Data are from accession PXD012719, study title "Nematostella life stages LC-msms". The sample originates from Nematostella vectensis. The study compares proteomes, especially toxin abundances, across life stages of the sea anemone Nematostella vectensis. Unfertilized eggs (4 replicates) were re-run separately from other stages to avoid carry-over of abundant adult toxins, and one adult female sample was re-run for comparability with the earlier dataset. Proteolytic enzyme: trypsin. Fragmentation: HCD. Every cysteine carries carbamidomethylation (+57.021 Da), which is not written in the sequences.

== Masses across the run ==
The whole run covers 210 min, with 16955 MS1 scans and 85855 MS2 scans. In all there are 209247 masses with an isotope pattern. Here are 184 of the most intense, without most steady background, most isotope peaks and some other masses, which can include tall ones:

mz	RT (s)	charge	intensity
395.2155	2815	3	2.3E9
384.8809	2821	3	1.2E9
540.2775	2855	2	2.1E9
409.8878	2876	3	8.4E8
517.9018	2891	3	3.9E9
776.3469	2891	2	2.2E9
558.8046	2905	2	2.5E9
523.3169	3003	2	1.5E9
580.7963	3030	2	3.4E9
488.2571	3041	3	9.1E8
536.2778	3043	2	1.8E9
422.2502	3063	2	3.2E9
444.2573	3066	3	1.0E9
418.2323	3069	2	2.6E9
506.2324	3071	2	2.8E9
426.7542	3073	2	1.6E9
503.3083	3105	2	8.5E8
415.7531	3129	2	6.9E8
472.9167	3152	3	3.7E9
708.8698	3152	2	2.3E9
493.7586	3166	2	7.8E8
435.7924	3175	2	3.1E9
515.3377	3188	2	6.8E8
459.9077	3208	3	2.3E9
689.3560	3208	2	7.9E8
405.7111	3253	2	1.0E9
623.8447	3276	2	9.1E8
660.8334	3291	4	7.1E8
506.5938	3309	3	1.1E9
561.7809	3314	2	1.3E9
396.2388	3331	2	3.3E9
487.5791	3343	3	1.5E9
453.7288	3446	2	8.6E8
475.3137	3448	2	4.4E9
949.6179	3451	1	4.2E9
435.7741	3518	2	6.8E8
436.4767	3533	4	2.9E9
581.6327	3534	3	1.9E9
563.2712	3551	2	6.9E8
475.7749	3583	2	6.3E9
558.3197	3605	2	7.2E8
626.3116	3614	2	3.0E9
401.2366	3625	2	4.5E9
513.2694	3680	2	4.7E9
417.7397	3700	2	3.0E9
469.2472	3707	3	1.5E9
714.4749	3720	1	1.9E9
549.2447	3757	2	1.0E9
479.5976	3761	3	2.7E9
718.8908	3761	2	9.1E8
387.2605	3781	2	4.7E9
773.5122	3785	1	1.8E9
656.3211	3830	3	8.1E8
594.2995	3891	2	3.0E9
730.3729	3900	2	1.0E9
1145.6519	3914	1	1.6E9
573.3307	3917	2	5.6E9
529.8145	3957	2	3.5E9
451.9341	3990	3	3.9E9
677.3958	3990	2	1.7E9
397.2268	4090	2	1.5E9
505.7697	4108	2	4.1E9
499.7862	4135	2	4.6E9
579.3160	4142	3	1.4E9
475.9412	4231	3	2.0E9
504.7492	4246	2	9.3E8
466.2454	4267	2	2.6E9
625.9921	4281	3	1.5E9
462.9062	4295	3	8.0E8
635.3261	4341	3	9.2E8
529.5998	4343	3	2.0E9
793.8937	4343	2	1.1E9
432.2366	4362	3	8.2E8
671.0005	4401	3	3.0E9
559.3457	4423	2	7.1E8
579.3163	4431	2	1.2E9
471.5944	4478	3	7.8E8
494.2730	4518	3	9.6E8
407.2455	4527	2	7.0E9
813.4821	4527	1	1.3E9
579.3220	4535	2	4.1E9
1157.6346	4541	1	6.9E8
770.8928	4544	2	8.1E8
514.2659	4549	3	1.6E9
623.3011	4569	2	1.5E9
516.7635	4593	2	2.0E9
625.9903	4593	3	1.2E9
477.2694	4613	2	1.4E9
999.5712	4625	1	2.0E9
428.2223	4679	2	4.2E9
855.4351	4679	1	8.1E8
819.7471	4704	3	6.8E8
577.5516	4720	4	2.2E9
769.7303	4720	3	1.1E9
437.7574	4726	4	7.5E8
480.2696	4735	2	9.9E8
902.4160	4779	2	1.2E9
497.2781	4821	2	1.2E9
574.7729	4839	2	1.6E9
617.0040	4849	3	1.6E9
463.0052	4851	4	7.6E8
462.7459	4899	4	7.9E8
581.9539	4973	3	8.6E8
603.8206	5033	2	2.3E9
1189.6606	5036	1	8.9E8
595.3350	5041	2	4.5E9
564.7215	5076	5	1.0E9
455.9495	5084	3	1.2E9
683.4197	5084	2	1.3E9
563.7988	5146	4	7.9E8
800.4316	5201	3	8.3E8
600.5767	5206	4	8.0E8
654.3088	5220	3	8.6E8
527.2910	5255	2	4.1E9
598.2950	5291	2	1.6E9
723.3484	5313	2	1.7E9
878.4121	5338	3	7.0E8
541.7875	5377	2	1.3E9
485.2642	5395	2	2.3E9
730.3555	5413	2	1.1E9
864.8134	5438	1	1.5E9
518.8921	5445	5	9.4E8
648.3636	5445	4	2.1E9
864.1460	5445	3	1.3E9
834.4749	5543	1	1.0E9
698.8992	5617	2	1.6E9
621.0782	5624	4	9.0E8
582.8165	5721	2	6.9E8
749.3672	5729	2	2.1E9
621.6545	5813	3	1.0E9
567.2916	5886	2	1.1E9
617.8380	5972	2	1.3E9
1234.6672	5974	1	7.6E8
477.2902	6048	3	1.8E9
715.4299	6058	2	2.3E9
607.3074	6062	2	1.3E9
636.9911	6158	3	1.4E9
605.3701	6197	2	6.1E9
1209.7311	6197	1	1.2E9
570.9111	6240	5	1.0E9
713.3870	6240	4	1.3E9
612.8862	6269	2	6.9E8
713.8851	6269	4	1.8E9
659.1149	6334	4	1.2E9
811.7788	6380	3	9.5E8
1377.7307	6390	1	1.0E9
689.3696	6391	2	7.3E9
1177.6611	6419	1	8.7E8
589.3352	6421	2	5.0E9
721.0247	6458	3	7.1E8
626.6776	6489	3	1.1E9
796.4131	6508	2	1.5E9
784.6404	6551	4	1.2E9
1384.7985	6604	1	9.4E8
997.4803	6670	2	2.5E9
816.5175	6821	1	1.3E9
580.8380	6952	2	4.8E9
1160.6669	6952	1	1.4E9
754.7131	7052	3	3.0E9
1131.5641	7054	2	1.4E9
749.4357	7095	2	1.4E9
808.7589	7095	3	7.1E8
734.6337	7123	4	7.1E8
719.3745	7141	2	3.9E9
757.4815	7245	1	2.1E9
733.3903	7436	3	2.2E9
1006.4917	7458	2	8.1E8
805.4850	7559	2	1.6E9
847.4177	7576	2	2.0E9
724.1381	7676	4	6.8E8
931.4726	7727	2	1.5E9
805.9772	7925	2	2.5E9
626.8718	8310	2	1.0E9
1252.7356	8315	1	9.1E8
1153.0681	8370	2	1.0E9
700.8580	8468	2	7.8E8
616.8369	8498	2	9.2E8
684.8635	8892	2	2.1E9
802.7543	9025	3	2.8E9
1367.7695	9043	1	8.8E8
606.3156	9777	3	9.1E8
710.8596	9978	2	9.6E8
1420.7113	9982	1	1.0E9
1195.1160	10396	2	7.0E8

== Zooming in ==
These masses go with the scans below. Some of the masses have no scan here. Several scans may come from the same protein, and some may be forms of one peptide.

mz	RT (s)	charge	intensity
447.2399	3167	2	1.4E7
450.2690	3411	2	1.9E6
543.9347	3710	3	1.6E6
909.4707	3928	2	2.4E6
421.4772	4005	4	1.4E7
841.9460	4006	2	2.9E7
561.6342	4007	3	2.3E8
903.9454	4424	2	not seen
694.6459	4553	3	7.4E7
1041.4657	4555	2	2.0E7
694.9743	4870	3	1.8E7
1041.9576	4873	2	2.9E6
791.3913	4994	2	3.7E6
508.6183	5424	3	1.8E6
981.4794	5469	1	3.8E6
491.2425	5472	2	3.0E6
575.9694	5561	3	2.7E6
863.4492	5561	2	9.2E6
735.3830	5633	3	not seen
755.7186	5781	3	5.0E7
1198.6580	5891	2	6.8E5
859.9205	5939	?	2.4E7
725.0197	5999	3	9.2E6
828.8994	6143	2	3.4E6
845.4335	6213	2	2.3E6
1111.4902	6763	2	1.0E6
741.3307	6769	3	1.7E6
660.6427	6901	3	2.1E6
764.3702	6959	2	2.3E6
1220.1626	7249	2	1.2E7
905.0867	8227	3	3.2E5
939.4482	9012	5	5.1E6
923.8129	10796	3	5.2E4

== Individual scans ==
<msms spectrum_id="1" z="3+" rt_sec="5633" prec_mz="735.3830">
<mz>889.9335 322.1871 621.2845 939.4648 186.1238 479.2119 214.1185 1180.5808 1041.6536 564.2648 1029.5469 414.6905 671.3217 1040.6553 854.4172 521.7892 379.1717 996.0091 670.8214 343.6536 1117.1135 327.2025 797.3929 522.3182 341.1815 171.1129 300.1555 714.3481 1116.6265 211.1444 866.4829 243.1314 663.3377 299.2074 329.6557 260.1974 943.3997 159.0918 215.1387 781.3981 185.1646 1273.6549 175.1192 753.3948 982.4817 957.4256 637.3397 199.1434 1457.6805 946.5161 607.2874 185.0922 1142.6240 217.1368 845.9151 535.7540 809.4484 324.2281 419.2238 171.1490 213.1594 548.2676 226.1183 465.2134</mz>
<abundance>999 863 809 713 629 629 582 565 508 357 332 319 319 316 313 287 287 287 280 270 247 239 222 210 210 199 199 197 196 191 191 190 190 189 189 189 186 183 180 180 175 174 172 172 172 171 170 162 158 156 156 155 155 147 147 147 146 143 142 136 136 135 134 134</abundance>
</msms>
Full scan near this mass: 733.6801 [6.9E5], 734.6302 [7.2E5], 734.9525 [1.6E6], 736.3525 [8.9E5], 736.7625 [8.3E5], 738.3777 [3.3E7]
Proposed sequence: GGVIVANGYQNVIYYRDFR
Confidence: highly likely, 90%
Other contenders: n/a
Source protein: 3-keto-disaccharide hydrolase domain-containing protein (NEMVEDRAFT_v1g246689, A7SQ30)
Marked peaks: {"y1": 175.1192, "a3": 186.1238, "b3": 214.1185, "a4": 299.2074, "y2": 322.1871, "b4": 327.2025, "y12²⁺": 797.3929, "y13²⁺": 854.4172, "y14²⁺": 889.9335, "y15²⁺": 939.4648, "y16²⁺": 996.0091}

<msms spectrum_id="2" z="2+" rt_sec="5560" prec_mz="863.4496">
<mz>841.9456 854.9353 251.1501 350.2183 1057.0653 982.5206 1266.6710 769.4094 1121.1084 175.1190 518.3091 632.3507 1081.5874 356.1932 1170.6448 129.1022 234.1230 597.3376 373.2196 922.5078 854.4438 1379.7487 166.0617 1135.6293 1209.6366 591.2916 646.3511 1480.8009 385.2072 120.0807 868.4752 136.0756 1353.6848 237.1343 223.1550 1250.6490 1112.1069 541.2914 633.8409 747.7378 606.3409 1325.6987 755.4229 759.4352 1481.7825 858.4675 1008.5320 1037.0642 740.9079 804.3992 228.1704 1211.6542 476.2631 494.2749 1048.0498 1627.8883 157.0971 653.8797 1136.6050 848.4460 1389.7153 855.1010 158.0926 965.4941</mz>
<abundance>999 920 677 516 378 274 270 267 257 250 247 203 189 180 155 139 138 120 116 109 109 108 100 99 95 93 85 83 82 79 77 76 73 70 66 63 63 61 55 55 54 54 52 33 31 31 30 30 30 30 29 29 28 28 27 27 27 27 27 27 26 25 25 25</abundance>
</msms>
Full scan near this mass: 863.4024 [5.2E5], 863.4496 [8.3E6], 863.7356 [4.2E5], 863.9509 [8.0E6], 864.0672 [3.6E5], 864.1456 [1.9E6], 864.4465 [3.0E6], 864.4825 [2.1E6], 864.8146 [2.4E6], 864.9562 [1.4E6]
Proposed sequence: (carb)-IYRDNVYLSSVPTR
Confidence: highly likely, 85%
Other contenders: n/a
Source protein: 3-keto-disaccharide hydrolase domain-containing protein (NEMVEDRAFT_v1g246689, A7SQ30)
Marked peaks: {"a1": 129.1022, "Y immonium": 136.0756, "b1": 157.0971, "y1-NH3": 158.0926, "y1": 175.1190, "y3-NH3": 356.1932, "y3": 373.2196, "int SVPT": 385.2072, "b3": 476.2631, "b4": 591.2916, "y6": 646.3511, "y7": 759.4352, "b6": 804.3992, "precursor-H2O²⁺": 854.4438, "precursor-NH3²⁺": 854.9353, "y8": 922.5078, "y10": 1135.6293, "y11": 1250.6490, "b11": 1353.6848, "y12-NH3": 1389.7153}

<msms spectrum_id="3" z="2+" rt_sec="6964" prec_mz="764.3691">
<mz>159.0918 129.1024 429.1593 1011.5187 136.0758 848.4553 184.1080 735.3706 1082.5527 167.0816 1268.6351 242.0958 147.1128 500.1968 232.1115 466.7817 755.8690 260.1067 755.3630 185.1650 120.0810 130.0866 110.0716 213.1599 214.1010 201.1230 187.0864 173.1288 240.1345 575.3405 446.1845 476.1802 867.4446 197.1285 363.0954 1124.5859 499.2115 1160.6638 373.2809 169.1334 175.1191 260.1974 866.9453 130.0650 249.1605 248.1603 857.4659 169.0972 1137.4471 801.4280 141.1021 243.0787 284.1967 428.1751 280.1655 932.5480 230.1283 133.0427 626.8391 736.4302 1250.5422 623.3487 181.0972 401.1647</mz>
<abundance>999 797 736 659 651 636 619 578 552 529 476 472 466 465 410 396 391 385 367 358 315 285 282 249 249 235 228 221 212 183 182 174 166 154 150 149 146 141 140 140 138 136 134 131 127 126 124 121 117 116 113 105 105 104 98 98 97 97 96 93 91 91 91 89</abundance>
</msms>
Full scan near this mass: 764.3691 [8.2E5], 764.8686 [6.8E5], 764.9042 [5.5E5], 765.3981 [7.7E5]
Proposed sequence: QMWAYICSDLLK
Confidence: almost certain, 99%
Other contenders: n/a
Source protein: Importin-5 (NEMVEDRAFT_v1g235624, A7SKV7)
Marked peaks: {"y1-H2O": 129.1024, "y1-NH3": 130.0866, "C(cam) immonium": 133.0427, "Y immonium": 136.0758, "y1": 147.1128, "W immonium": 159.0918, "a2": 232.1115, "b2-H2O": 242.0958, "b2-NH3": 243.0787, "b2": 260.1067, "y2": 260.1974, "int CSD": 363.0954, "y3": 373.2809, "b3-H2O": 428.1751, "b3-NH3": 429.1593, "b3": 446.1845, "int ICSD": 476.1802, "b4-H2O": 499.2115, "b4-NH3": 500.1968, "y5": 575.3405, "y6": 735.3706, "precursor-H2O²⁺": 755.3630, "precursor-H2O²⁺ 13C": 755.8690, "y7": 848.4553, "y8": 1011.5187, "y9": 1082.5527, "b9-H2O": 1137.4471, "b10-H2O": 1250.5422, "y10": 1268.6351}

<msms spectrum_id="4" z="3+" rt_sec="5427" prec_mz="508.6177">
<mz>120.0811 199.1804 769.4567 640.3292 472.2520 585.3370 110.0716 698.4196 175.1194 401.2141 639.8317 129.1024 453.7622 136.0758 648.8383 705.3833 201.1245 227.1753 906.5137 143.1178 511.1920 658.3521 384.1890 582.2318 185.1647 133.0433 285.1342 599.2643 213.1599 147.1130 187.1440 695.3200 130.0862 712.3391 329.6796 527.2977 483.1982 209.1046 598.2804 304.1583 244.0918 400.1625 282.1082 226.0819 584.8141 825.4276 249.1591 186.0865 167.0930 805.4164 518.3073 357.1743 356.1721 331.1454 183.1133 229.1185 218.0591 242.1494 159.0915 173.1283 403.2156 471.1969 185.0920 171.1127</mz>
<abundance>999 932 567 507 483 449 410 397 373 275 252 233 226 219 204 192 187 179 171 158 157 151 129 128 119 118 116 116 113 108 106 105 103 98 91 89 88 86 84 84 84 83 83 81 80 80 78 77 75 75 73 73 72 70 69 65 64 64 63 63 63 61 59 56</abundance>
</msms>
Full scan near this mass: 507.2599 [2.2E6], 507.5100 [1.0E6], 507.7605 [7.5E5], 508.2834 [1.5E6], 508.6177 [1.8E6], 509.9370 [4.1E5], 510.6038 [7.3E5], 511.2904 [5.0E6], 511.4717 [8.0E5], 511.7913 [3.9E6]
Proposed sequence: LLQDFHALIAPER isolated at M+1
Confidence: almost certain, 99%
Other contenders: n/a
Source protein: Importin-5 (NEMVEDRAFT_v1g235624, A7SKV7)
Marked peaks: {"H immonium": 110.0716, "F immonium": 120.0811, "y1": 175.1194, "a2": 199.1804, "int HA": 209.1046, "b2": 227.1753, "int LQ": 242.1494, "int QD": 244.0918, "int FH": 285.1342, "y2": 304.1583, "int FHA": 356.1721, "int LQD": 357.1743, "y3-NH3": 384.1890, "int DFH": 400.1625, "y3": 401.2141, "y8²⁺": 453.7622, "int DFHA": 471.1969, "y4": 472.2520, "y9²⁺": 527.2977, "y10²⁺": 584.8141, "y5": 585.3370, "y11-H2O²⁺": 639.8317, "y11-NH3²⁺": 640.3292, "y11²⁺": 648.8383, "y6": 698.4196, "y12²⁺": 705.3833, "y7": 769.4567, "b7": 825.4276, "y8": 906.5137}

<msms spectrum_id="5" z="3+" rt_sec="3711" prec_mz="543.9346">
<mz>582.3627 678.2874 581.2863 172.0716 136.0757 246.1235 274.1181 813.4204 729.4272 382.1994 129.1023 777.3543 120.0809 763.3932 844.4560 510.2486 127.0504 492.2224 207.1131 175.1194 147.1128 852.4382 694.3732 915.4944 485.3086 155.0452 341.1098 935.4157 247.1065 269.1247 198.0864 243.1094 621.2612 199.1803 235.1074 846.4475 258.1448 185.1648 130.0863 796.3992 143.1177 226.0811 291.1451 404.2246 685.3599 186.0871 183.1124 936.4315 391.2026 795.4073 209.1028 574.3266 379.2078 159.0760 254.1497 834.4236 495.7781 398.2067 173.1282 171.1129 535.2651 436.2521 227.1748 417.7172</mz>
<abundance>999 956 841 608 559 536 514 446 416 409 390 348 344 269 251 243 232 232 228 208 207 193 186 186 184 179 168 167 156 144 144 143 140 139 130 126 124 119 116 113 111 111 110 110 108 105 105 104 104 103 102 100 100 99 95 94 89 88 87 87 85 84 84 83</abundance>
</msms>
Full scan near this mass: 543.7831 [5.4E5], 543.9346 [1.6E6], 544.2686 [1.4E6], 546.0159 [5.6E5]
Proposed sequence: HAGLMAISAVGEGCQK isolated at M+1
Confidence: almost certain, 99%
Other contenders: n/a
Source protein: Importin-5 (NEMVEDRAFT_v1g235624, A7SKV7)
Marked peaks: {"y1-H2O": 129.1023, "y1-NH3": 130.0863, "y1": 147.1128, "b2": 209.1028, "y2-NH3": 258.1448, "b6²⁺": 291.1451, "b4": 379.2078, "b8-H2O²⁺": 382.1994, "b8²⁺": 391.2026, "b9-H2O²⁺": 417.7172, "y4": 492.2224, "b5": 510.2486, "b6": 581.2863, "y5": 621.2612, "y6": 678.2874, "b7": 694.3732, "b8-H2O": 763.3932, "y7": 777.3543, "b9-H2O": 834.4236, "b9": 852.4382, "y9": 935.4157}

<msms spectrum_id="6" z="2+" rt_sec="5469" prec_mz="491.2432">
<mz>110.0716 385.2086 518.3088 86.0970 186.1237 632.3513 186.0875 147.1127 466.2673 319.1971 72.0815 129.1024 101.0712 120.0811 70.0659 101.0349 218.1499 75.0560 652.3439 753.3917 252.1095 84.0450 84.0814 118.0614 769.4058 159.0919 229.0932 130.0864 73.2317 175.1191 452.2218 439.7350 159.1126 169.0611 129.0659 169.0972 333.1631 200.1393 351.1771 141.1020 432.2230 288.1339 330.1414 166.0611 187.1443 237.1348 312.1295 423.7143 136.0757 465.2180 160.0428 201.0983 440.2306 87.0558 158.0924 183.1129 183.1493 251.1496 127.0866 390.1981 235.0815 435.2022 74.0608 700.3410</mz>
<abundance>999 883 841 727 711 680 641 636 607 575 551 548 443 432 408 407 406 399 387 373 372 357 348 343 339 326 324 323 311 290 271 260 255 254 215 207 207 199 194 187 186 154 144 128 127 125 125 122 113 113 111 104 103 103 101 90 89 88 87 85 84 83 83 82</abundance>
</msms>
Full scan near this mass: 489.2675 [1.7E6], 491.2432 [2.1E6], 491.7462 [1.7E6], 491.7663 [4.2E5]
Proposed sequence: (carb)-GQTWFTAK
Confidence: highly likely, 90%
Other contenders: n/a
Source protein: 3-keto-disaccharide hydrolase domain-containing protein (NEMVEDRAFT_v1g246689, A7SQ30)
Marked peaks: {"T immonium": 74.0608, "Q-NH3 immonium": 84.0450, "K-NH3 immonium": 84.0814, "b1": 101.0349, "Q immonium": 101.0712, "F immonium": 120.0811, "y1-H2O": 129.1024, "y1-NH3": 130.0864, "y1": 147.1127, "W immonium": 159.0919, "y2-H2O": 200.1393, "a2": 201.0983, "y2": 218.1499, "b2": 229.0932, "b3-H2O": 312.1295, "y3": 319.1971, "b3": 330.1414, "y7-H2O²⁺": 432.2230, "int TWF": 435.2022, "y4": 466.2673, "y5": 652.3439, "y6": 753.3917}

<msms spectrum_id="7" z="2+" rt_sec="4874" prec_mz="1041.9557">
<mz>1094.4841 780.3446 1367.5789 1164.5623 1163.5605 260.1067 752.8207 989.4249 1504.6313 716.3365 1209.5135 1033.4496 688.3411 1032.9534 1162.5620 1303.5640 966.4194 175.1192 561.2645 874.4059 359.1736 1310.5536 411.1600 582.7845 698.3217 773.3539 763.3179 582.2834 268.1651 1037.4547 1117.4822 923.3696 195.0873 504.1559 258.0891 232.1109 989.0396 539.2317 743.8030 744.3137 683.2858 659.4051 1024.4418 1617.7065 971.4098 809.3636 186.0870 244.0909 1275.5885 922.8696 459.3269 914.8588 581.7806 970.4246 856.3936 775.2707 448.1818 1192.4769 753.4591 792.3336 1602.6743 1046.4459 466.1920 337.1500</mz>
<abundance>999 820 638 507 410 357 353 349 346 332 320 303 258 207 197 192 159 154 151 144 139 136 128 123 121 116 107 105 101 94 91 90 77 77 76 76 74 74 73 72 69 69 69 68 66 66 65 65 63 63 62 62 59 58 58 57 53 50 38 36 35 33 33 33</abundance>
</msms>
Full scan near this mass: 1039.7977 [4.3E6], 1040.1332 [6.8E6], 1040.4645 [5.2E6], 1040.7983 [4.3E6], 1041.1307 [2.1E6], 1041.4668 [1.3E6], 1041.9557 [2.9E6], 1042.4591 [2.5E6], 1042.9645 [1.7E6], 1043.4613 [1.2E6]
Proposed sequence: GSGYTLHGTN(deam)GAWPGSGFCR
Confidence: almost certain, 99%
Other contenders: n/a
Source protein: 3-keto-disaccharide hydrolase domain-containing protein (NEMVEDRAFT_v1g246689, A7SQ30)
Marked peaks: {"y1": 175.1192, "int HG": 195.0873, "int N(deam)GA": 244.0909, "int HGTN(deam)": 411.1600, "b5-H2O": 448.1818, "b5": 466.1920, "y4": 539.2317, "b6-H2O": 561.2645, "y6": 683.2858, "a7": 688.3411, "b7-H2O": 698.3217, "b7": 716.3365, "y14-H2O²⁺": 743.8030, "y14-NH3²⁺": 744.3137, "y14²⁺": 752.8207, "y7-NH3": 763.3179, "b8": 773.3539, "y7": 780.3446, "b17-H2O²⁺": 792.3336, "y15²⁺": 809.3636, "b9-H2O": 856.3936, "b9": 874.4059, "y8": 966.4194, "b10-H2O": 971.4098, "b10": 989.4249, "precursor-H2O²⁺": 1032.9534, "precursor-NH3²⁺": 1033.4496, "y9": 1037.4547, "b11": 1046.4459, "y10": 1094.4841, "b12": 1117.4822, "y11-NH3": 1192.4769, "y11": 1209.5135, "b13": 1303.5640, "y12": 1310.5536, "y13": 1367.5789, "y14": 1504.6313, "y15": 1617.7065}

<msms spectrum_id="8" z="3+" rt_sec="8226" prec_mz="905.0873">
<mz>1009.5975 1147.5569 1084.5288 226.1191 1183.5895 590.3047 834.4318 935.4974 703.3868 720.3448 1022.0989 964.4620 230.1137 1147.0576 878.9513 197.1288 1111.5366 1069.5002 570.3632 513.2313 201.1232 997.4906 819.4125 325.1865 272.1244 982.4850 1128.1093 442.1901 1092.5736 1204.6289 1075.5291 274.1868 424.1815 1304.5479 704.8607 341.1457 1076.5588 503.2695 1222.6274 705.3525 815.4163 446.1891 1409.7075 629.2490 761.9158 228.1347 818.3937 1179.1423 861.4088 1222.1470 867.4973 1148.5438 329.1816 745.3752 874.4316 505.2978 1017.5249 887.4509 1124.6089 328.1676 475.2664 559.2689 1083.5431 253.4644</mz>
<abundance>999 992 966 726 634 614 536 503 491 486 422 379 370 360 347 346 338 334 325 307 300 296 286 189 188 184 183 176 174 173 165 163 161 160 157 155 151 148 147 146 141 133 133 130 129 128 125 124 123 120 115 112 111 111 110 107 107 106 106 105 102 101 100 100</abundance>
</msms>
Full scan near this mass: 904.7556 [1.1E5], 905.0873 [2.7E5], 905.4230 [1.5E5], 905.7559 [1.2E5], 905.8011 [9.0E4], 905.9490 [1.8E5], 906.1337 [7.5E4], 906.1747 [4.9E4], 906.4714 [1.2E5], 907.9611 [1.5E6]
Proposed sequence: TQTDIDSLEADDPQVSYMISAWAR isolated at M+1
Confidence: almost certain, 98%
Other contenders: n/a
Source protein: Importin-5 (NEMVEDRAFT_v1g235624, A7SKV7)
Marked peaks: {"b2": 230.1137, "int PQV": 325.1865, "int DPQ": 341.1457, "b4": 446.1891, "y4": 503.2695, "b5": 559.2689, "y5": 590.3047, "y6": 703.3868, "y12²⁺": 704.8607, "y7": 834.4318, "b8": 874.4316, "y8": 997.4906, "y9": 1084.5288, "y10": 1183.5895, "b12": 1304.5479}

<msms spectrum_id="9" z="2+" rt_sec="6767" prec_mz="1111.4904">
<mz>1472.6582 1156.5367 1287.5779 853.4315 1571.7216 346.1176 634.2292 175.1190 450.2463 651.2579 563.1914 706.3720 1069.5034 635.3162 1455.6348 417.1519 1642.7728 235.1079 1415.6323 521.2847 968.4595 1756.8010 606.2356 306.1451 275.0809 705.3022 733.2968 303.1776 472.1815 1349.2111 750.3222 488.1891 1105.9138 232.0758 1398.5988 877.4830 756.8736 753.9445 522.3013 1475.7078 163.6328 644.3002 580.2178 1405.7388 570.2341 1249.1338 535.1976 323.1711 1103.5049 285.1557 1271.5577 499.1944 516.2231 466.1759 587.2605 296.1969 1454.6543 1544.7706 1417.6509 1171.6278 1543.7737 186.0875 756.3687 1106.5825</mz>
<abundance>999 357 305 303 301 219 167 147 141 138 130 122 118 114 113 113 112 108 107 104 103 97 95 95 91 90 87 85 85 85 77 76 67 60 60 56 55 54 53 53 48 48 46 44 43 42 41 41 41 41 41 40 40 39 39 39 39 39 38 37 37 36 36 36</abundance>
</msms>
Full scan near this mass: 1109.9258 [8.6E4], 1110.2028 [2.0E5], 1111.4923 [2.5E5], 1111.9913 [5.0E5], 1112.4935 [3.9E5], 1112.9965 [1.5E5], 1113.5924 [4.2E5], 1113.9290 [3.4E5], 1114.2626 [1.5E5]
Proposed sequence: YAACNAVGQMSTDFANAFQR
Confidence: almost certain, 99%
Other contenders: n/a
Source protein: Importin-5 (NEMVEDRAFT_v1g235624, A7SKV7)
Marked peaks: {"y1": 175.1190, "int NA": 186.0875, "int AC": 232.0758, "b2": 235.1079, "int CN": 275.0809, "int NAV": 285.1557, "y2": 303.1776, "b3": 306.1451, "int ACN": 346.1176, "int AACN": 417.1519, "y3": 450.2463, "b4": 466.1759, "y4": 521.2847, "b5-NH3": 563.1914, "b5": 580.2178, "b6-NH3": 634.2292, "b6": 651.2579, "b7-NH3": 733.2968, "b7": 750.3222, "y7": 853.4315, "y8": 968.4595, "y9": 1069.5034, "y10": 1156.5367, "y11": 1287.5779, "y12-NH3": 1398.5988, "y12": 1415.6323, "y13-H2O": 1454.6543, "y13-NH3": 1455.6348, "y13": 1472.6582, "y14": 1571.7216, "y15": 1642.7728, "y16": 1756.8010}

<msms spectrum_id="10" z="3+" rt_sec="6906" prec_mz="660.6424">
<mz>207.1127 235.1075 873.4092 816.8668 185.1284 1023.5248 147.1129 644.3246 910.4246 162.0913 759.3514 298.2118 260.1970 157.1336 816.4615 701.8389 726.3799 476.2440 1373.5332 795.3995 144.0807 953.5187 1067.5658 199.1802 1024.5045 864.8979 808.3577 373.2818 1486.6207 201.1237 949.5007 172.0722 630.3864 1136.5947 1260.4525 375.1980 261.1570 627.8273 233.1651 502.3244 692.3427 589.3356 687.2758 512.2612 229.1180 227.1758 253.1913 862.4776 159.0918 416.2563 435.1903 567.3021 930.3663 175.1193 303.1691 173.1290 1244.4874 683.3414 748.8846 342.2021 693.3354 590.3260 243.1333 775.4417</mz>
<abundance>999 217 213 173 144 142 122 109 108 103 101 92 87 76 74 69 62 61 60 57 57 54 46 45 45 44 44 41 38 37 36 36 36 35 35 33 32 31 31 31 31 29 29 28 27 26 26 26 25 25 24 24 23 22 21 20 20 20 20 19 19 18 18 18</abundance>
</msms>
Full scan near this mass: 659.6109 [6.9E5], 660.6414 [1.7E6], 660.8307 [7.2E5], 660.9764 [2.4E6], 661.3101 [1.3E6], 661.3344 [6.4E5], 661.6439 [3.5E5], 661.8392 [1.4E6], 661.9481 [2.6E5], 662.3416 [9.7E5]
Proposed sequence: SFLDDDGYNHWQELLK
Confidence: almost certain, 99%
Other contenders: n/a
Source protein: Importin-5 (NEMVEDRAFT_v1g235624, A7SKV7)
Marked peaks: {"y1": 147.1129, "W immonium": 159.0918, "int LL-CO": 199.1802, "int LD-CO": 201.1237, "a2": 207.1127, "int LL": 227.1758, "int LD": 229.1180, "b2": 235.1075, "int EL": 243.1333, "y2": 260.1970, "y3": 373.2818, "y4": 502.3244, "y5": 630.3864, "y10²⁺": 644.3246, "y11-NH3²⁺": 693.3354, "y11²⁺": 701.8389, "y12²⁺": 759.3514, "y13-NH3²⁺": 808.3577, "y6": 816.4615, "y13²⁺": 816.8668, "y14-NH3²⁺": 864.8979, "y14²⁺": 873.4092, "y7": 953.5187, "y8": 1067.5658}

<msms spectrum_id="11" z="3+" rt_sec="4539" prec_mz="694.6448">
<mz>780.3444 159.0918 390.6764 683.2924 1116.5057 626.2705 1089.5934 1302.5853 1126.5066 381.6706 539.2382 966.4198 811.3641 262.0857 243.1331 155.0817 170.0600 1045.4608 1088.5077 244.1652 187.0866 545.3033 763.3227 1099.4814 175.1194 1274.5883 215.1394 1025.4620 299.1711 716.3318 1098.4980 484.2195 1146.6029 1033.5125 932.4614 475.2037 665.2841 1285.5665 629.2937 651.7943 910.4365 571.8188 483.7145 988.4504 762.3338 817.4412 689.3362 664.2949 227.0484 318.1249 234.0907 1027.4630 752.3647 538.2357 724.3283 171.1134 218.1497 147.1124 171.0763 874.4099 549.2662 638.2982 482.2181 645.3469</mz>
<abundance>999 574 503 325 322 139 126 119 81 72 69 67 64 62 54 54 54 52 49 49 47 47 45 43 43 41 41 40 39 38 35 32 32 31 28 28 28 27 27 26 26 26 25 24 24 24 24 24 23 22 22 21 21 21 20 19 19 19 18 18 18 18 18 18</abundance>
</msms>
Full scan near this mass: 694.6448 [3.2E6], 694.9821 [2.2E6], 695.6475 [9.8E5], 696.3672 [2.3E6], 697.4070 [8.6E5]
Compared with scan 7, the neutral mass is about 0.98 Da lighter. Recurring here: that scan's b7, b9, y1, y4, y6, y7 and y8. Shifted by that mass: scan 7's b10 to 988.4504, b11 to 1045.4608, b12 to 1116.5057, b13 to 1302.5853.
Proposed sequence: GSGYTLHGTNGAWPGSGFCR
Confidence: almost certain, 99%
Other contenders: n/a
Source protein: 3-keto-disaccharide hydrolase domain-containing protein (NEMVEDRAFT_v1g246689, A7SQ30)
Marked peaks: {"int PG": 155.0817, "W immonium": 159.0918, "y1": 175.1194, "int TL": 215.1394, "y2-NH3": 318.1249, "y7-H2O²⁺": 381.6706, "y7²⁺": 390.6764, "y8-NH3²⁺": 475.2037, "y3": 482.2181, "y8²⁺": 483.7145, "y4": 539.2382, "y5": 626.2705, "b13²⁺": 651.7943, "y6-H2O": 665.2841, "y6": 683.2924, "b7": 716.3318, "y7-H2O": 762.3338, "y7-NH3": 763.3227, "y7": 780.3444, "b9": 874.4099, "y8": 966.4198, "b10": 988.4504, "b11-H2O": 1027.4630, "b11": 1045.4608, "a12": 1088.5077, "b12-H2O": 1098.4980, "b12-NH3": 1099.4814, "b12": 1116.5057, "a13": 1274.5883, "b13-NH3": 1285.5665, "b13": 1302.5853}

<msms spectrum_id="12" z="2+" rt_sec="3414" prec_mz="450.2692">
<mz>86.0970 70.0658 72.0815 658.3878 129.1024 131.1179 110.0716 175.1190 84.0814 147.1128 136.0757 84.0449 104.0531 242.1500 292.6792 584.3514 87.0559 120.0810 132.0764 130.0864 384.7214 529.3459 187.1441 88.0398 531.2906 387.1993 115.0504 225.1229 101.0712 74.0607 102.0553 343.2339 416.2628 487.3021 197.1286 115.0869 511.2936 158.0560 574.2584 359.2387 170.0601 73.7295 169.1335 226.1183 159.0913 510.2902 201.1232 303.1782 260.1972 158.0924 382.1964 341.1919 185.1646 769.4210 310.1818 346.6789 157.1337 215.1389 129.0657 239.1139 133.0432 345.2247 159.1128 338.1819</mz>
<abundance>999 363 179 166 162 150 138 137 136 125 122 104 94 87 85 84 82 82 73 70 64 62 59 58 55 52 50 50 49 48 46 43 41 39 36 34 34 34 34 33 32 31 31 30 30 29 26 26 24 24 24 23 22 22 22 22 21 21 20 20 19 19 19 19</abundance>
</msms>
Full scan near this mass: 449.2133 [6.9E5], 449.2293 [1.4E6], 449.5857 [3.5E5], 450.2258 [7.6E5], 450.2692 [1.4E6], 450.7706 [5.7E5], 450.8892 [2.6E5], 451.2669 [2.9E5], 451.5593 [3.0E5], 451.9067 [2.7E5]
Proposed sequence: LQELLQR
Confidence: almost certain, 98%
Other contenders: n/a
Source protein: Importin-5 (NEMVEDRAFT_v1g235624, A7SKV7)
Marked peaks: {"E-H2O immonium": 84.0449, "L/I immonium": 86.0970, "Q immonium": 101.0712, "E immonium": 102.0553, "y1-NH3": 158.0924, "y1": 175.1190, "b2-NH3": 225.1229, "b2": 242.1500, "y2": 303.1782, "y6-H2O²⁺": 384.7214, "y3": 416.2628, "y4": 529.3459, "y5": 658.3878, "y6-NH3": 769.4210}

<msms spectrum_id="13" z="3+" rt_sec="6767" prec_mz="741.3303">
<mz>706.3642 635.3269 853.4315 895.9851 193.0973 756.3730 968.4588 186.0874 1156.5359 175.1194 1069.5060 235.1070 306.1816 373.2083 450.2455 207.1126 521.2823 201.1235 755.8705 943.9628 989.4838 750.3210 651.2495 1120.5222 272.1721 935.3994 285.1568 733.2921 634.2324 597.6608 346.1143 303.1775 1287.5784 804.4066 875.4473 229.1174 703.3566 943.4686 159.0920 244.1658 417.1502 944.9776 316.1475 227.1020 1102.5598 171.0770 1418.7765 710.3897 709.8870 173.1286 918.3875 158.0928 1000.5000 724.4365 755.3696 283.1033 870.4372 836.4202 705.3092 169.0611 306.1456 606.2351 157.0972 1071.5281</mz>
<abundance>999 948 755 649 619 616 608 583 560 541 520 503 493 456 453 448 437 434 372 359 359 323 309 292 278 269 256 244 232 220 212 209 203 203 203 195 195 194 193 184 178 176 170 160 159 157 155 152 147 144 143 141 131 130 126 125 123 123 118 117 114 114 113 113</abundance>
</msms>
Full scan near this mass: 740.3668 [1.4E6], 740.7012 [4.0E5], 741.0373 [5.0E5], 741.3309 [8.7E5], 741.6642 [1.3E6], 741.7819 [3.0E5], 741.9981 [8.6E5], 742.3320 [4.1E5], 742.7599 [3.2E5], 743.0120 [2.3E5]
Same neutral mass as scan 9, in a different charge state and at about the same time. Shared peaks include scan 9's y2, y3, y4, y7, y8, y9, y10 and y11.
Proposed sequence: YAACNAVGQMSTDFANAFQR
Confidence: almost certain, 99%
Other contenders: n/a
Source protein: Importin-5 (NEMVEDRAFT_v1g235624, A7SKV7)
Marked peaks: {"int VG": 157.0972, "y1-NH3": 158.0928, "y1": 175.1194, "int NA": 186.0874, "a2": 207.1126, "b2": 235.1070, "int NAV": 285.1568, "y2": 303.1775, "b3": 306.1456, "y3": 450.2455, "y4": 521.2823, "b6-NH3": 634.2324, "y5": 635.3269, "b6": 651.2495, "y6": 706.3642, "b7-NH3": 733.2921, "b7": 750.3210, "y7": 853.4315, "b9-NH3": 918.3875, "b9": 935.3994, "y8": 968.4588, "y9": 1069.5060, "y10": 1156.5359, "y11": 1287.5784}

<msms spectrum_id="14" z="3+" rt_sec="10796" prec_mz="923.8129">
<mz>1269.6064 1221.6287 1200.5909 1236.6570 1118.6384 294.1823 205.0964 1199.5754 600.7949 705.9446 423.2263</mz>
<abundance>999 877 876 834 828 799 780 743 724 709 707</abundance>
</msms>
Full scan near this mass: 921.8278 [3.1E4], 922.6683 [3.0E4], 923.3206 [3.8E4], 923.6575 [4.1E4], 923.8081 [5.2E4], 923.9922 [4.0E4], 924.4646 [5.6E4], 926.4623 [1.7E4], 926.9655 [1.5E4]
Proposed sequence: TISAHFSALASGGVVVANGYDNVIEFK isolated at M+3
Confidence: about even, 60%
Other contenders: n/a
Source protein: 3-keto-disaccharide hydrolase domain-containing protein (NEMVEDRAFT_v1g246689, A7SQ30), if the peptide is right
Marked peaks: {"y2": 294.1823, "y3": 423.2263, "b13²⁺": 600.7949, "b13": 1200.5909, "y11": 1269.6064}

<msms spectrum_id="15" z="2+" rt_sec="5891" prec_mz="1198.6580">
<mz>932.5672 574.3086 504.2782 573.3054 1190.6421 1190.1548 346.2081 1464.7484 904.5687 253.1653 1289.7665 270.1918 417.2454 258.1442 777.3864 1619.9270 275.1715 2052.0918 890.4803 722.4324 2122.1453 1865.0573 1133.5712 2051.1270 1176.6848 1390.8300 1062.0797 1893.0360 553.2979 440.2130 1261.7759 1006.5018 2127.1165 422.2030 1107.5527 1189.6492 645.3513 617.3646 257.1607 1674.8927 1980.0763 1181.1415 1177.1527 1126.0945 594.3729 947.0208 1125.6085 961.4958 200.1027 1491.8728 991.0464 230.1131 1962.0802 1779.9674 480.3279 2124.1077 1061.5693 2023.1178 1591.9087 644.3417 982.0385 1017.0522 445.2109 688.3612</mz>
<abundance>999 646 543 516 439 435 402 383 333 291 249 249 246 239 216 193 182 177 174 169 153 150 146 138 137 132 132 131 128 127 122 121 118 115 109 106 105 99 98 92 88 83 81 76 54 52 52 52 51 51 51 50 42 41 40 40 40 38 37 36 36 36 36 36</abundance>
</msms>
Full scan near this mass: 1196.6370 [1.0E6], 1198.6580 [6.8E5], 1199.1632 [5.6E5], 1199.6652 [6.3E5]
Proposed sequence: LRPLNQPIPFLTTQCISAAQK
Confidence: almost certain, 99%
Other contenders: n/a
Source protein: 3-keto-disaccharide hydrolase domain-containing protein (NEMVEDRAFT_v1g246689, A7SQ30)
Marked peaks: {"int AQ": 200.1027, "int TQ": 230.1131, "b2-NH3": 253.1653, "y2-H2O": 257.1607, "y2-NH3": 258.1442, "b2": 270.1918, "y2": 275.1715, "y3": 346.2081, "y4": 417.2454, "b4": 480.3279, "y5": 504.2782, "b5": 594.3729, "y6": 617.3646, "b6": 722.4324, "y7": 777.3864, "b15²⁺": 890.4803, "a8": 904.5687, "b8": 932.5672, "b16²⁺": 947.0208, "b17-NH3²⁺": 982.0385, "y9": 1006.5018, "b18-H2O²⁺": 1017.0522, "b19²⁺": 1061.5693, "y10": 1107.5527, "b20²⁺": 1125.6085, "b10": 1176.6848, "precursor-H2O²⁺": 1189.6492, "precursor-NH3²⁺": 1190.1548, "a11": 1261.7759, "b11": 1289.7665, "b12": 1390.8300, "y13": 1464.7484, "b13": 1491.8728, "b14": 1619.9270, "y15": 1674.8927, "b15": 1779.9674, "a16": 1865.0573, "b16": 1893.0360, "b17-H2O": 1962.0802, "b17": 1980.0763, "a18": 2023.1178, "b18": 2051.1270, "b19": 2122.1453, "y19": 2127.1165}

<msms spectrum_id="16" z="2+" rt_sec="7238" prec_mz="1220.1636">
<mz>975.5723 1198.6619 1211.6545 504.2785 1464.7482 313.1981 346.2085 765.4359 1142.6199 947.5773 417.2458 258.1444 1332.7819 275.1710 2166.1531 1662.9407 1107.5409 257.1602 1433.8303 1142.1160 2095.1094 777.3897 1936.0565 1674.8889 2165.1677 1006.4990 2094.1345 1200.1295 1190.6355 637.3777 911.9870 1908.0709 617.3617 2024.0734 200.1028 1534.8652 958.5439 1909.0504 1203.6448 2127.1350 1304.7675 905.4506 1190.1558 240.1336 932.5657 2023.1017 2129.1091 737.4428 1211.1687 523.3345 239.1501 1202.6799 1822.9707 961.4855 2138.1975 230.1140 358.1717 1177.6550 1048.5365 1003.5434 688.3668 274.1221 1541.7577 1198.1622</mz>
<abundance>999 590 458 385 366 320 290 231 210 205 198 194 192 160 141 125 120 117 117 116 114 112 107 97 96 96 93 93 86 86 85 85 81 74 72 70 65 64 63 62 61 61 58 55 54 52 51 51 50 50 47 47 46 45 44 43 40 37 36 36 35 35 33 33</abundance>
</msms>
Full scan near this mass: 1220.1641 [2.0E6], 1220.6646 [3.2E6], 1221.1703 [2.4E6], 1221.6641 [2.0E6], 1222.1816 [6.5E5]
Against scan 15, this peptide measures about 43.01 Da heavier. The peaks in common include that scan's y5, y6, y7, y9, y10, y13, y15 and y19. Moved by the same mass: that scan's b2 to 313.1981, b4 to 523.3345, b5 to 637.3777, b6 to 765.4359, b8 to 975.5723.
Proposed sequence: (carb)-LRPLNQPIPFLTTQCISAAQK
Confidence: more likely than not, 75%
Other contenders: n/a
Source protein: 3-keto-disaccharide hydrolase domain-containing protein (NEMVEDRAFT_v1g246689, A7SQ30), if the peptide is right
Marked peaks: {"int AQ": 200.1028, "int TQ": 230.1140, "y2-H2O": 257.1602, "y2-NH3": 258.1444, "int CI": 274.1221, "y2": 275.1710, "b2": 313.1981, "y3": 346.2085, "int SAAQ": 358.1717, "y4": 417.2458, "y5": 504.2785, "b4": 523.3345, "y6": 617.3617, "b5": 637.3777, "int PFLTTQ": 688.3668, "a6": 737.4428, "b6": 765.4359, "y7": 777.3897, "y8": 905.4506, "b15²⁺": 911.9870, "a8": 947.5773, "b8-NH3": 958.5439, "b8": 975.5723, "y9": 1006.4990, "y10": 1107.5409, "y20²⁺": 1142.1160, "y20²⁺ 13C": 1142.6199, "b10-NH3": 1202.6799, "precursor-H2O²⁺": 1211.1687, "precursor-NH3²⁺": 1211.6545, "b11": 1332.7819, "b12": 1433.8303, "y13": 1464.7482, "b13": 1534.8652, "b14": 1662.9407, "y15": 1674.8889, "b15": 1822.9707, "b16": 1936.0565, "b18": 2094.1345, "y19": 2127.1350, "b19": 2165.1677, "b19 13C": 2166.1531}

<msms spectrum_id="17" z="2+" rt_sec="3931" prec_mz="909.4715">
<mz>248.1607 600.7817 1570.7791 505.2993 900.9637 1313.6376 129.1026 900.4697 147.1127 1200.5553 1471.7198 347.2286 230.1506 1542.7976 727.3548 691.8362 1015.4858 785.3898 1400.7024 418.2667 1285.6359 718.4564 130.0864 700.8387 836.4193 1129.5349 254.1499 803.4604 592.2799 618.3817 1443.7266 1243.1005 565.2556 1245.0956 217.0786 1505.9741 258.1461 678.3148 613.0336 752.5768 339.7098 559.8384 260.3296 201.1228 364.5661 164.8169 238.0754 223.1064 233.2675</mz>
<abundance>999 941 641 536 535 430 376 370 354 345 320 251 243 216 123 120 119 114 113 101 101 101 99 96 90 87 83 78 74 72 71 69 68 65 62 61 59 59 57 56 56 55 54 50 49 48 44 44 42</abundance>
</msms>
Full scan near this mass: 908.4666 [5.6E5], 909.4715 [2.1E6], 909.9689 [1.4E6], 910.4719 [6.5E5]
Proposed sequence: SRENINATENAISAVTK
Confidence: almost certain, 99%
Other contenders: n/a
Source protein: Importin-5 (NEMVEDRAFT_v1g235624, A7SKV7)
Marked peaks: {"y1-H2O": 129.1026, "y1-NH3": 130.0864, "y1": 147.1127, "int IS": 201.1228, "y2-H2O": 230.1506, "y2": 248.1607, "int SAV": 258.1461, "y3": 347.2286, "y4": 418.2667, "y5": 505.2993, "b10²⁺": 565.2556, "b11-NH3²⁺": 592.2799, "b11²⁺": 600.7817, "y6": 618.3817, "b13-H2O²⁺": 691.8362, "b13²⁺": 700.8387, "b14-H2O²⁺": 727.3548, "b7": 785.3898, "y8": 803.4604, "b16²⁺": 836.4193, "precursor-H2O²⁺": 900.4697, "precursor-NH3²⁺": 900.9637, "b9": 1015.4858, "b10": 1129.5349, "b11": 1200.5553, "b12": 1313.6376, "a14": 1443.7266, "b14": 1471.7198, "b15": 1570.7791}

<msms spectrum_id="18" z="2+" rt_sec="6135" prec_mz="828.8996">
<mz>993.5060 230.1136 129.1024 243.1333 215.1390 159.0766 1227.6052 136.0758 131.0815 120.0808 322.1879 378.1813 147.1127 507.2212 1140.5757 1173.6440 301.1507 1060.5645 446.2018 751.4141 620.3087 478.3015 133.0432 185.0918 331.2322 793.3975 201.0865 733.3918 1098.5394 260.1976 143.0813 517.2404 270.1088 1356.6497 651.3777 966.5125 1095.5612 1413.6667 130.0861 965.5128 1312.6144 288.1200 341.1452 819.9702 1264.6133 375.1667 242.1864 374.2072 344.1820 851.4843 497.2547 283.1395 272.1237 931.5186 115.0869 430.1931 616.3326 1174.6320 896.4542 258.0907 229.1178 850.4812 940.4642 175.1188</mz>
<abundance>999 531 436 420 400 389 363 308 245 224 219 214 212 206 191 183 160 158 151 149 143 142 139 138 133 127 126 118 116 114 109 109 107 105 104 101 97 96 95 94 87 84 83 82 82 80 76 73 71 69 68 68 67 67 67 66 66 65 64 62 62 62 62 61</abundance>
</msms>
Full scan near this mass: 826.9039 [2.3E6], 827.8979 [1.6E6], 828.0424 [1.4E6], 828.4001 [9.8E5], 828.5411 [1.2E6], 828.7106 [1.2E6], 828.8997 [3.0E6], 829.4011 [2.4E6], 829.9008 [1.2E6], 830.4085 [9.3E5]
Proposed sequence: SAAAESFPYLLECAK
Confidence: almost certain, 99%
Other contenders: n/a
Source protein: Importin-5 (NEMVEDRAFT_v1g235624, A7SKV7)
Marked peaks: {"int AA-CO": 115.0869, "F immonium": 120.0808, "y1-H2O": 129.1024, "y1-NH3": 130.0861, "a2": 131.0815, "C(cam) immonium": 133.0432, "Y immonium": 136.0758, "int AA": 143.0813, "y1": 147.1127, "b2": 159.0766, "int AE": 201.0865, "int LE-CO": 215.1390, "b3": 230.1136, "int LE": 243.1333, "int AES-H2O": 270.1088, "int AAE": 272.1237, "b4-H2O": 283.1395, "int AES": 288.1200, "b4": 301.1507, "int PYL": 374.2072, "y3": 378.1813, "b5": 430.1931, "y8²⁺": 497.2547, "y4": 507.2212, "int PYLLE": 616.3326, "y5": 620.3087, "y6": 733.3918, "y7": 896.4542, "y8": 993.5060, "y9": 1140.5757, "y10": 1227.6052, "y11": 1356.6497}

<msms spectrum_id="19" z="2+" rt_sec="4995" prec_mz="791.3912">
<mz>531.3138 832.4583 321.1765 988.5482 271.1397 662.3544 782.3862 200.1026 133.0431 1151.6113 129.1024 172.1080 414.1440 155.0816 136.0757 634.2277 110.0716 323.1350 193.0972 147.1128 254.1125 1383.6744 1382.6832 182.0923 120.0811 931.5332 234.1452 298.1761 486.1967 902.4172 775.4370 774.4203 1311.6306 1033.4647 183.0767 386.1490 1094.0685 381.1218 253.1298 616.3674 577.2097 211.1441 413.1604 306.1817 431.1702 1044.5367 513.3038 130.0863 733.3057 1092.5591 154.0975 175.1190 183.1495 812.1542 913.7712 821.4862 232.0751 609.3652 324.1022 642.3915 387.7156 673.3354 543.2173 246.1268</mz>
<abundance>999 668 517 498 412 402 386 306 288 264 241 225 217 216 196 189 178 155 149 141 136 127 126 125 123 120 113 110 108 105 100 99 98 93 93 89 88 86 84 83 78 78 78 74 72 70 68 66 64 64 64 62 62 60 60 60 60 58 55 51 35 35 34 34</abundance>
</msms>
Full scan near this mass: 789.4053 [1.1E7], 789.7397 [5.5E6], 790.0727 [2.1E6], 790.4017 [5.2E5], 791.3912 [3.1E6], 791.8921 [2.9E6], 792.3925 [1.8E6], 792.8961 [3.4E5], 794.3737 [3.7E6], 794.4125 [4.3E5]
Proposed sequence: QAACYGVGIMPISSK
Confidence: almost certain, 99%
Other contenders: n/a
Source protein: Importin-5 (NEMVEDRAFT_v1g235624, A7SKV7)
Marked peaks: {"y1-H2O": 129.1024, "y1-NH3": 130.0863, "C(cam) immonium": 133.0431, "Y immonium": 136.0757, "y1": 147.1128, "a2": 172.1080, "b2-H2O": 182.0923, "b2-NH3": 183.0767, "int PI-CO": 183.1495, "b2": 200.1026, "int PI": 211.1441, "int AC": 232.0751, "y2": 234.1452, "b3-H2O": 253.1298, "b3-NH3": 254.1125, "b3": 271.1397, "int PIS": 298.1761, "y3": 321.1765, "int CY": 324.1022, "int CYG": 381.1218, "b4-H2O": 413.1604, "b4-NH3": 414.1440, "b4": 431.1702, "y5-H2O": 513.3038, "y5": 531.3138, "b5-NH3": 577.2097, "b6-NH3": 634.2277, "y6": 662.3544, "y7": 775.4370, "precursor-H2O²⁺": 782.3862, "y8": 832.4583, "b9-H2O": 902.4172, "y9": 931.5332, "y10": 988.5482, "b10-H2O": 1033.4647, "y11": 1151.6113, "y12": 1311.6306, "y13": 1382.6832}

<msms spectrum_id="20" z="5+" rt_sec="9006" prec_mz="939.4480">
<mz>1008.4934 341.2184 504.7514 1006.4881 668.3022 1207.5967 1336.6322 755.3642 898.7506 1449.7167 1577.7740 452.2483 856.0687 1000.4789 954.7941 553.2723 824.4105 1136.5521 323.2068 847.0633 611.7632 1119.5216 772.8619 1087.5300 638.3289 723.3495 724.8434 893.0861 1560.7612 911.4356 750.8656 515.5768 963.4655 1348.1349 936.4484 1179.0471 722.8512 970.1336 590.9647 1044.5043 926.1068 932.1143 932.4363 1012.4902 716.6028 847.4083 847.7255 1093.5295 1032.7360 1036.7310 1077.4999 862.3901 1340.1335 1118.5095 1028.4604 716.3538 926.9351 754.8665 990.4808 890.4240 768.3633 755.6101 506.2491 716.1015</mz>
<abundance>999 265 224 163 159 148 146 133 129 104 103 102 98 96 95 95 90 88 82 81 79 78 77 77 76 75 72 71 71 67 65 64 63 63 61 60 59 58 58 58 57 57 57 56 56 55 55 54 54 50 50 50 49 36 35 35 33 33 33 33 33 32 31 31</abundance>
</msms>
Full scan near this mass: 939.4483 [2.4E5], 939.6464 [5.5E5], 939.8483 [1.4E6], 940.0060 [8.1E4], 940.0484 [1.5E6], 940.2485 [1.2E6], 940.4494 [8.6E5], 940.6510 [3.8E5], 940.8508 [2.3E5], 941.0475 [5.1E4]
Proposed sequence: unknown

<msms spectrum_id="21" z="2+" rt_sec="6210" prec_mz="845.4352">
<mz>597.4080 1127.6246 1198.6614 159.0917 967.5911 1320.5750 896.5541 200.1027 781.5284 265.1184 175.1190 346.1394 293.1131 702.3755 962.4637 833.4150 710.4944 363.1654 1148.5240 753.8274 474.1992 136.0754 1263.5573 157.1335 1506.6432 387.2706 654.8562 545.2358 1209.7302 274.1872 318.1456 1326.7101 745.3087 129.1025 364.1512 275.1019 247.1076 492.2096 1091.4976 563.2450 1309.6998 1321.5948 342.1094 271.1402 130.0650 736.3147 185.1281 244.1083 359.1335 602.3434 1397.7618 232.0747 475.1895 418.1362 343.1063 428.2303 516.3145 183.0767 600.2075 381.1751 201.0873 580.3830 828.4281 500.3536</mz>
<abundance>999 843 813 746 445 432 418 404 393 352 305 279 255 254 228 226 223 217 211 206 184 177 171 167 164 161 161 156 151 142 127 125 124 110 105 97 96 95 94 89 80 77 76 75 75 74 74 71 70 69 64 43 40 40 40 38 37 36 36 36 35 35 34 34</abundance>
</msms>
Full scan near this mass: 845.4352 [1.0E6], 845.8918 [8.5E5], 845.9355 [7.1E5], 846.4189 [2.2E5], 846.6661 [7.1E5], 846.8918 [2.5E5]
Proposed sequence: EYAQACADALPLLVR
Confidence: almost certain, 99%
Other contenders: n/a
Source protein: Importin-5 (NEMVEDRAFT_v1g235624, A7SKV7)
Marked peaks: {"Y immonium": 136.0754, "int AL-CO": 157.1335, "y1": 175.1190, "int AL": 185.1281, "int AQ": 200.1027, "int AC": 232.0747, "a2": 265.1184, "int AQA": 271.1402, "y2": 274.1872, "b2-H2O": 275.1019, "b2": 293.1131, "b3-H2O": 346.1394, "int YAQ": 363.1654, "b3": 364.1512, "y3": 387.2706, "int ACAD": 418.1362, "b4-H2O": 474.1992, "b4": 492.2096, "y4": 500.3536, "b5-H2O": 545.2358, "b5": 563.2450, "y5-NH3": 580.3830, "y5": 597.4080, "y12-H2O²⁺": 654.8562, "y6": 710.4944, "y7": 781.5284, "y8": 896.5541, "y9": 967.5911, "y10": 1127.6246, "y11": 1198.6614, "y12-NH3": 1309.6998, "y12": 1326.7101, "y13": 1397.7618}

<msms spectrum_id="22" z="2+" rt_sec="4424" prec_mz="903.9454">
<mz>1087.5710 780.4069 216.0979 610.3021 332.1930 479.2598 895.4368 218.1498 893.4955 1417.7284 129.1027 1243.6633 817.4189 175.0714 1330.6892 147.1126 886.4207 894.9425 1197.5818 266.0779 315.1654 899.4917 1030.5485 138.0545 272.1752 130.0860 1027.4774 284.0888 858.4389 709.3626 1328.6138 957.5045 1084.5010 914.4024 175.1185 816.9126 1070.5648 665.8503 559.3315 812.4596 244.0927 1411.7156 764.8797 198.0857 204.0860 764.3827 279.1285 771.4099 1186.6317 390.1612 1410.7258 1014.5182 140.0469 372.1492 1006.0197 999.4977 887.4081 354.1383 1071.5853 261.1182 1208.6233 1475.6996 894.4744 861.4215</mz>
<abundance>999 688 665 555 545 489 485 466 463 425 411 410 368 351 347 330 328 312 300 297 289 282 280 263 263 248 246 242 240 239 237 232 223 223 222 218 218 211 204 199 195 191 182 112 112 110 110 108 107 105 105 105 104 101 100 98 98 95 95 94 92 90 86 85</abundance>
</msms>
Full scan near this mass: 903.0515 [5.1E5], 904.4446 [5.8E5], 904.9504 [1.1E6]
Proposed sequence: SSSQSSGVGHLGIMFNAK
Confidence: almost certain, 99%
Other contenders: n/a
Source protein: 3-keto-disaccharide hydrolase domain-containing protein (NEMVEDRAFT_v1g246689, A7SQ30)
Marked peaks: {"y1-H2O": 129.1027, "y1-NH3": 130.0860, "y1": 147.1126, "b2": 175.0714, "int SQ-H2O": 198.0857, "int SQ": 216.0979, "y2": 218.1498, "b3-H2O": 244.0927, "y3-NH3": 315.1654, "y3": 332.1930, "b4-H2O": 372.1492, "b4": 390.1612, "y4": 479.2598, "y5": 610.3021, "y13²⁺": 665.8503, "y14²⁺": 709.3626, "y15-H2O²⁺": 764.3827, "y15-NH3²⁺": 764.8797, "y7": 780.4069, "y16²⁺": 816.9126, "y16²⁺ 13C": 817.4189, "y8": 893.4955, "precursor-H2O²⁺": 894.9425, "precursor-NH3²⁺": 895.4368, "b10": 914.4024, "b11": 1027.4774, "y9": 1030.5485, "b12": 1084.5010, "y10": 1087.5710, "y11": 1186.6317, "b13": 1197.5818, "y12": 1243.6633, "b14": 1328.6138, "y13": 1330.6892, "y14": 1417.7284, "b15": 1475.6996}

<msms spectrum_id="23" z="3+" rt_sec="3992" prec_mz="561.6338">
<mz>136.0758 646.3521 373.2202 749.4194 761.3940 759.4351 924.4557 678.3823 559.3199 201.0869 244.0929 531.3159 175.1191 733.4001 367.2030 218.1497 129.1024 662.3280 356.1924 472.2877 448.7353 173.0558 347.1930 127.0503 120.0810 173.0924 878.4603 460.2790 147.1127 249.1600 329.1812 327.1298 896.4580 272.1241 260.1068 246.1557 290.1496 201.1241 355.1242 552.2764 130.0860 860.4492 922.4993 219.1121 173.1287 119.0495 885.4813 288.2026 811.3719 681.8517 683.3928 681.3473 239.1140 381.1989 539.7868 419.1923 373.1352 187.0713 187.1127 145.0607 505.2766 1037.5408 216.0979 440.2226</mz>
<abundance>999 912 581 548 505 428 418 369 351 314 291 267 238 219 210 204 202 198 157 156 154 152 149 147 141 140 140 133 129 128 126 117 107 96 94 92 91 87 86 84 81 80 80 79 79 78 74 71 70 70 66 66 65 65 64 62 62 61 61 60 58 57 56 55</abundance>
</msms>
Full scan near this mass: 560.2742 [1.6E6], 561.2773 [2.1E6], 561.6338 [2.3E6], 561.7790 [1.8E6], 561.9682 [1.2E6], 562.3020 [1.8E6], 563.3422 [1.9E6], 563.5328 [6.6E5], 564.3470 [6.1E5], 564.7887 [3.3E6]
Against scan 2, this peptide measures about 43.01 Da lighter. Shared peaks include that scan's y1, y3, y6, y7 and y8. Shifted by that mass: scan 2's b6 to 761.3940.
Proposed sequence: IYRDNVYLSSVPTR
Confidence: almost certain, 99%
Other contenders: n/a
Source protein: 3-keto-disaccharide hydrolase domain-containing protein (NEMVEDRAFT_v1g246689, A7SQ30)
Marked peaks: {"Y immonium": 136.0758, "int LS-CO": 173.1287, "y1": 175.1191, "y3²⁺": 187.1127, "int LS": 201.1241, "a2": 249.1600, "y3-NH3": 356.1924, "y3": 373.2202, "b6²⁺": 381.1989, "y4": 472.2877, "y5": 559.3199, "y6": 646.3521, "b5": 662.3280, "a6": 733.4001, "y7": 759.4351, "b6": 761.3940, "a7": 896.4580, "y8": 922.4993, "b7": 924.4557, "b8": 1037.5408}

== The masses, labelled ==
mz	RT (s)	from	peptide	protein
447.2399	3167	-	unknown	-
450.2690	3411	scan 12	LQELLQR	Importin-5 (A7SKV7)
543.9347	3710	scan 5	HAGLMAISAVGEGCQK isolated at M+1	Importin-5 (A7SKV7)
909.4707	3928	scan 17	SRENINATENAISAVTK	Importin-5 (A7SKV7)
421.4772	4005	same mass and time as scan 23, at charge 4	IYRDNVYLSSVPTR	3-keto-disaccharide hydrolase domain-containing protein (A7SQ30)
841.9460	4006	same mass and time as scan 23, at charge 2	IYRDNVYLSSVPTR	3-keto-disaccharide hydrolase domain-containing protein (A7SQ30)
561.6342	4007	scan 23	IYRDNVYLSSVPTR	3-keto-disaccharide hydrolase domain-containing protein (A7SQ30)
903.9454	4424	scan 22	SSSQSSGVGHLGIMFNAK	3-keto-disaccharide hydrolase domain-containing protein (A7SQ30)
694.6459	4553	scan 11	GSGYTLHGTNGAWPGSGFCR	3-keto-disaccharide hydrolase domain-containing protein (A7SQ30)
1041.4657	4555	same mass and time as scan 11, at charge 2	GSGYTLHGTNGAWPGSGFCR	3-keto-disaccharide hydrolase domain-containing protein (A7SQ30)
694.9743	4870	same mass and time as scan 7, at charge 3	GSGYTLHGTN(deam)GAWPGSGFCR	3-keto-disaccharide hydrolase domain-containing protein (A7SQ30)
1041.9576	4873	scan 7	GSGYTLHGTN(deam)GAWPGSGFCR	3-keto-disaccharide hydrolase domain-containing protein (A7SQ30)
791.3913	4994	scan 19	QAACYGVGIMPISSK	Importin-5 (A7SKV7)
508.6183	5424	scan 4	LLQDFHALIAPER isolated at M+1	Importin-5 (A7SKV7)
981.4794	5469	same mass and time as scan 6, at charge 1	(carb)-GQTWFTAK	3-keto-disaccharide hydrolase domain-containing protein (A7SQ30)
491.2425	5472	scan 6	(carb)-GQTWFTAK	3-keto-disaccharide hydrolase domain-containing protein (A7SQ30)
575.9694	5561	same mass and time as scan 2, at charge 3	(carb)-IYRDNVYLSSVPTR	3-keto-disaccharide hydrolase domain-containing protein (A7SQ30)
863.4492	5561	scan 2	(carb)-IYRDNVYLSSVPTR	3-keto-disaccharide hydrolase domain-containing protein (A7SQ30)
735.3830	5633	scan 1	GGVIVANGYQNVIYYRDFR	3-keto-disaccharide hydrolase domain-containing protein (A7SQ30)
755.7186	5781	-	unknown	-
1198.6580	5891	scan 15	LRPLNQPIPFLTTQCISAAQK	3-keto-disaccharide hydrolase domain-containing protein (A7SQ30)
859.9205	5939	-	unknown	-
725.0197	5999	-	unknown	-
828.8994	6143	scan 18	SAAAESFPYLLECAK	Importin-5 (A7SKV7)
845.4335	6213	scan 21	EYAQACADALPLLVR	Importin-5 (A7SKV7)
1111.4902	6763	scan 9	YAACNAVGQMSTDFANAFQR	Importin-5 (A7SKV7)
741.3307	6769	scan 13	YAACNAVGQMSTDFANAFQR	Importin-5 (A7SKV7)
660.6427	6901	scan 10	SFLDDDGYNHWQELLK	Importin-5 (A7SKV7)
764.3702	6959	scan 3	QMWAYICSDLLK	Importin-5 (A7SKV7)
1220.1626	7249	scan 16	(carb)-LRPLNQPIPFLTTQCISAAQK (uncertain)	3-keto-disaccharide hydrolase domain-containing protein (A7SQ30), if the peptide is right
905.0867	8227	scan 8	TQTDIDSLEADDPQVSYMISAWAR isolated at M+1	Importin-5 (A7SKV7)
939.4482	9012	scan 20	unknown	-
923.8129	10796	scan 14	TISAHFSALASGGVVVANGYDNVIEFK isolated at M+3 (uncertain)	3-keto-disaccharide hydrolase domain-containing protein (A7SQ30), if the peptide is right

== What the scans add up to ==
- Scans 1, 2, 6, 7, 11, 15, 22 and 23: 6 peptides of 3-keto-disaccharide hydrolase domain-containing protein (NEMVEDRAFT_v1g246689, A7SQ30). These scans cover residues 507-514, 524-537, 544-603 and 628-645 of its 748 residues. Scans 14 and 16 may belong here too.
- Scans 3, 4, 5, 8, 9, 10, 12, 13, 17, 18, 19 and 21: 11 peptides of Importin-5 (NEMVEDRAFT_v1g235624, A7SKV7). These scans cover residues 102-117, 360-375, 401-420, 481-487, 571-594, 707-721, 730-741, 853-865, 912-941 and 950-966 of its 1088 residues.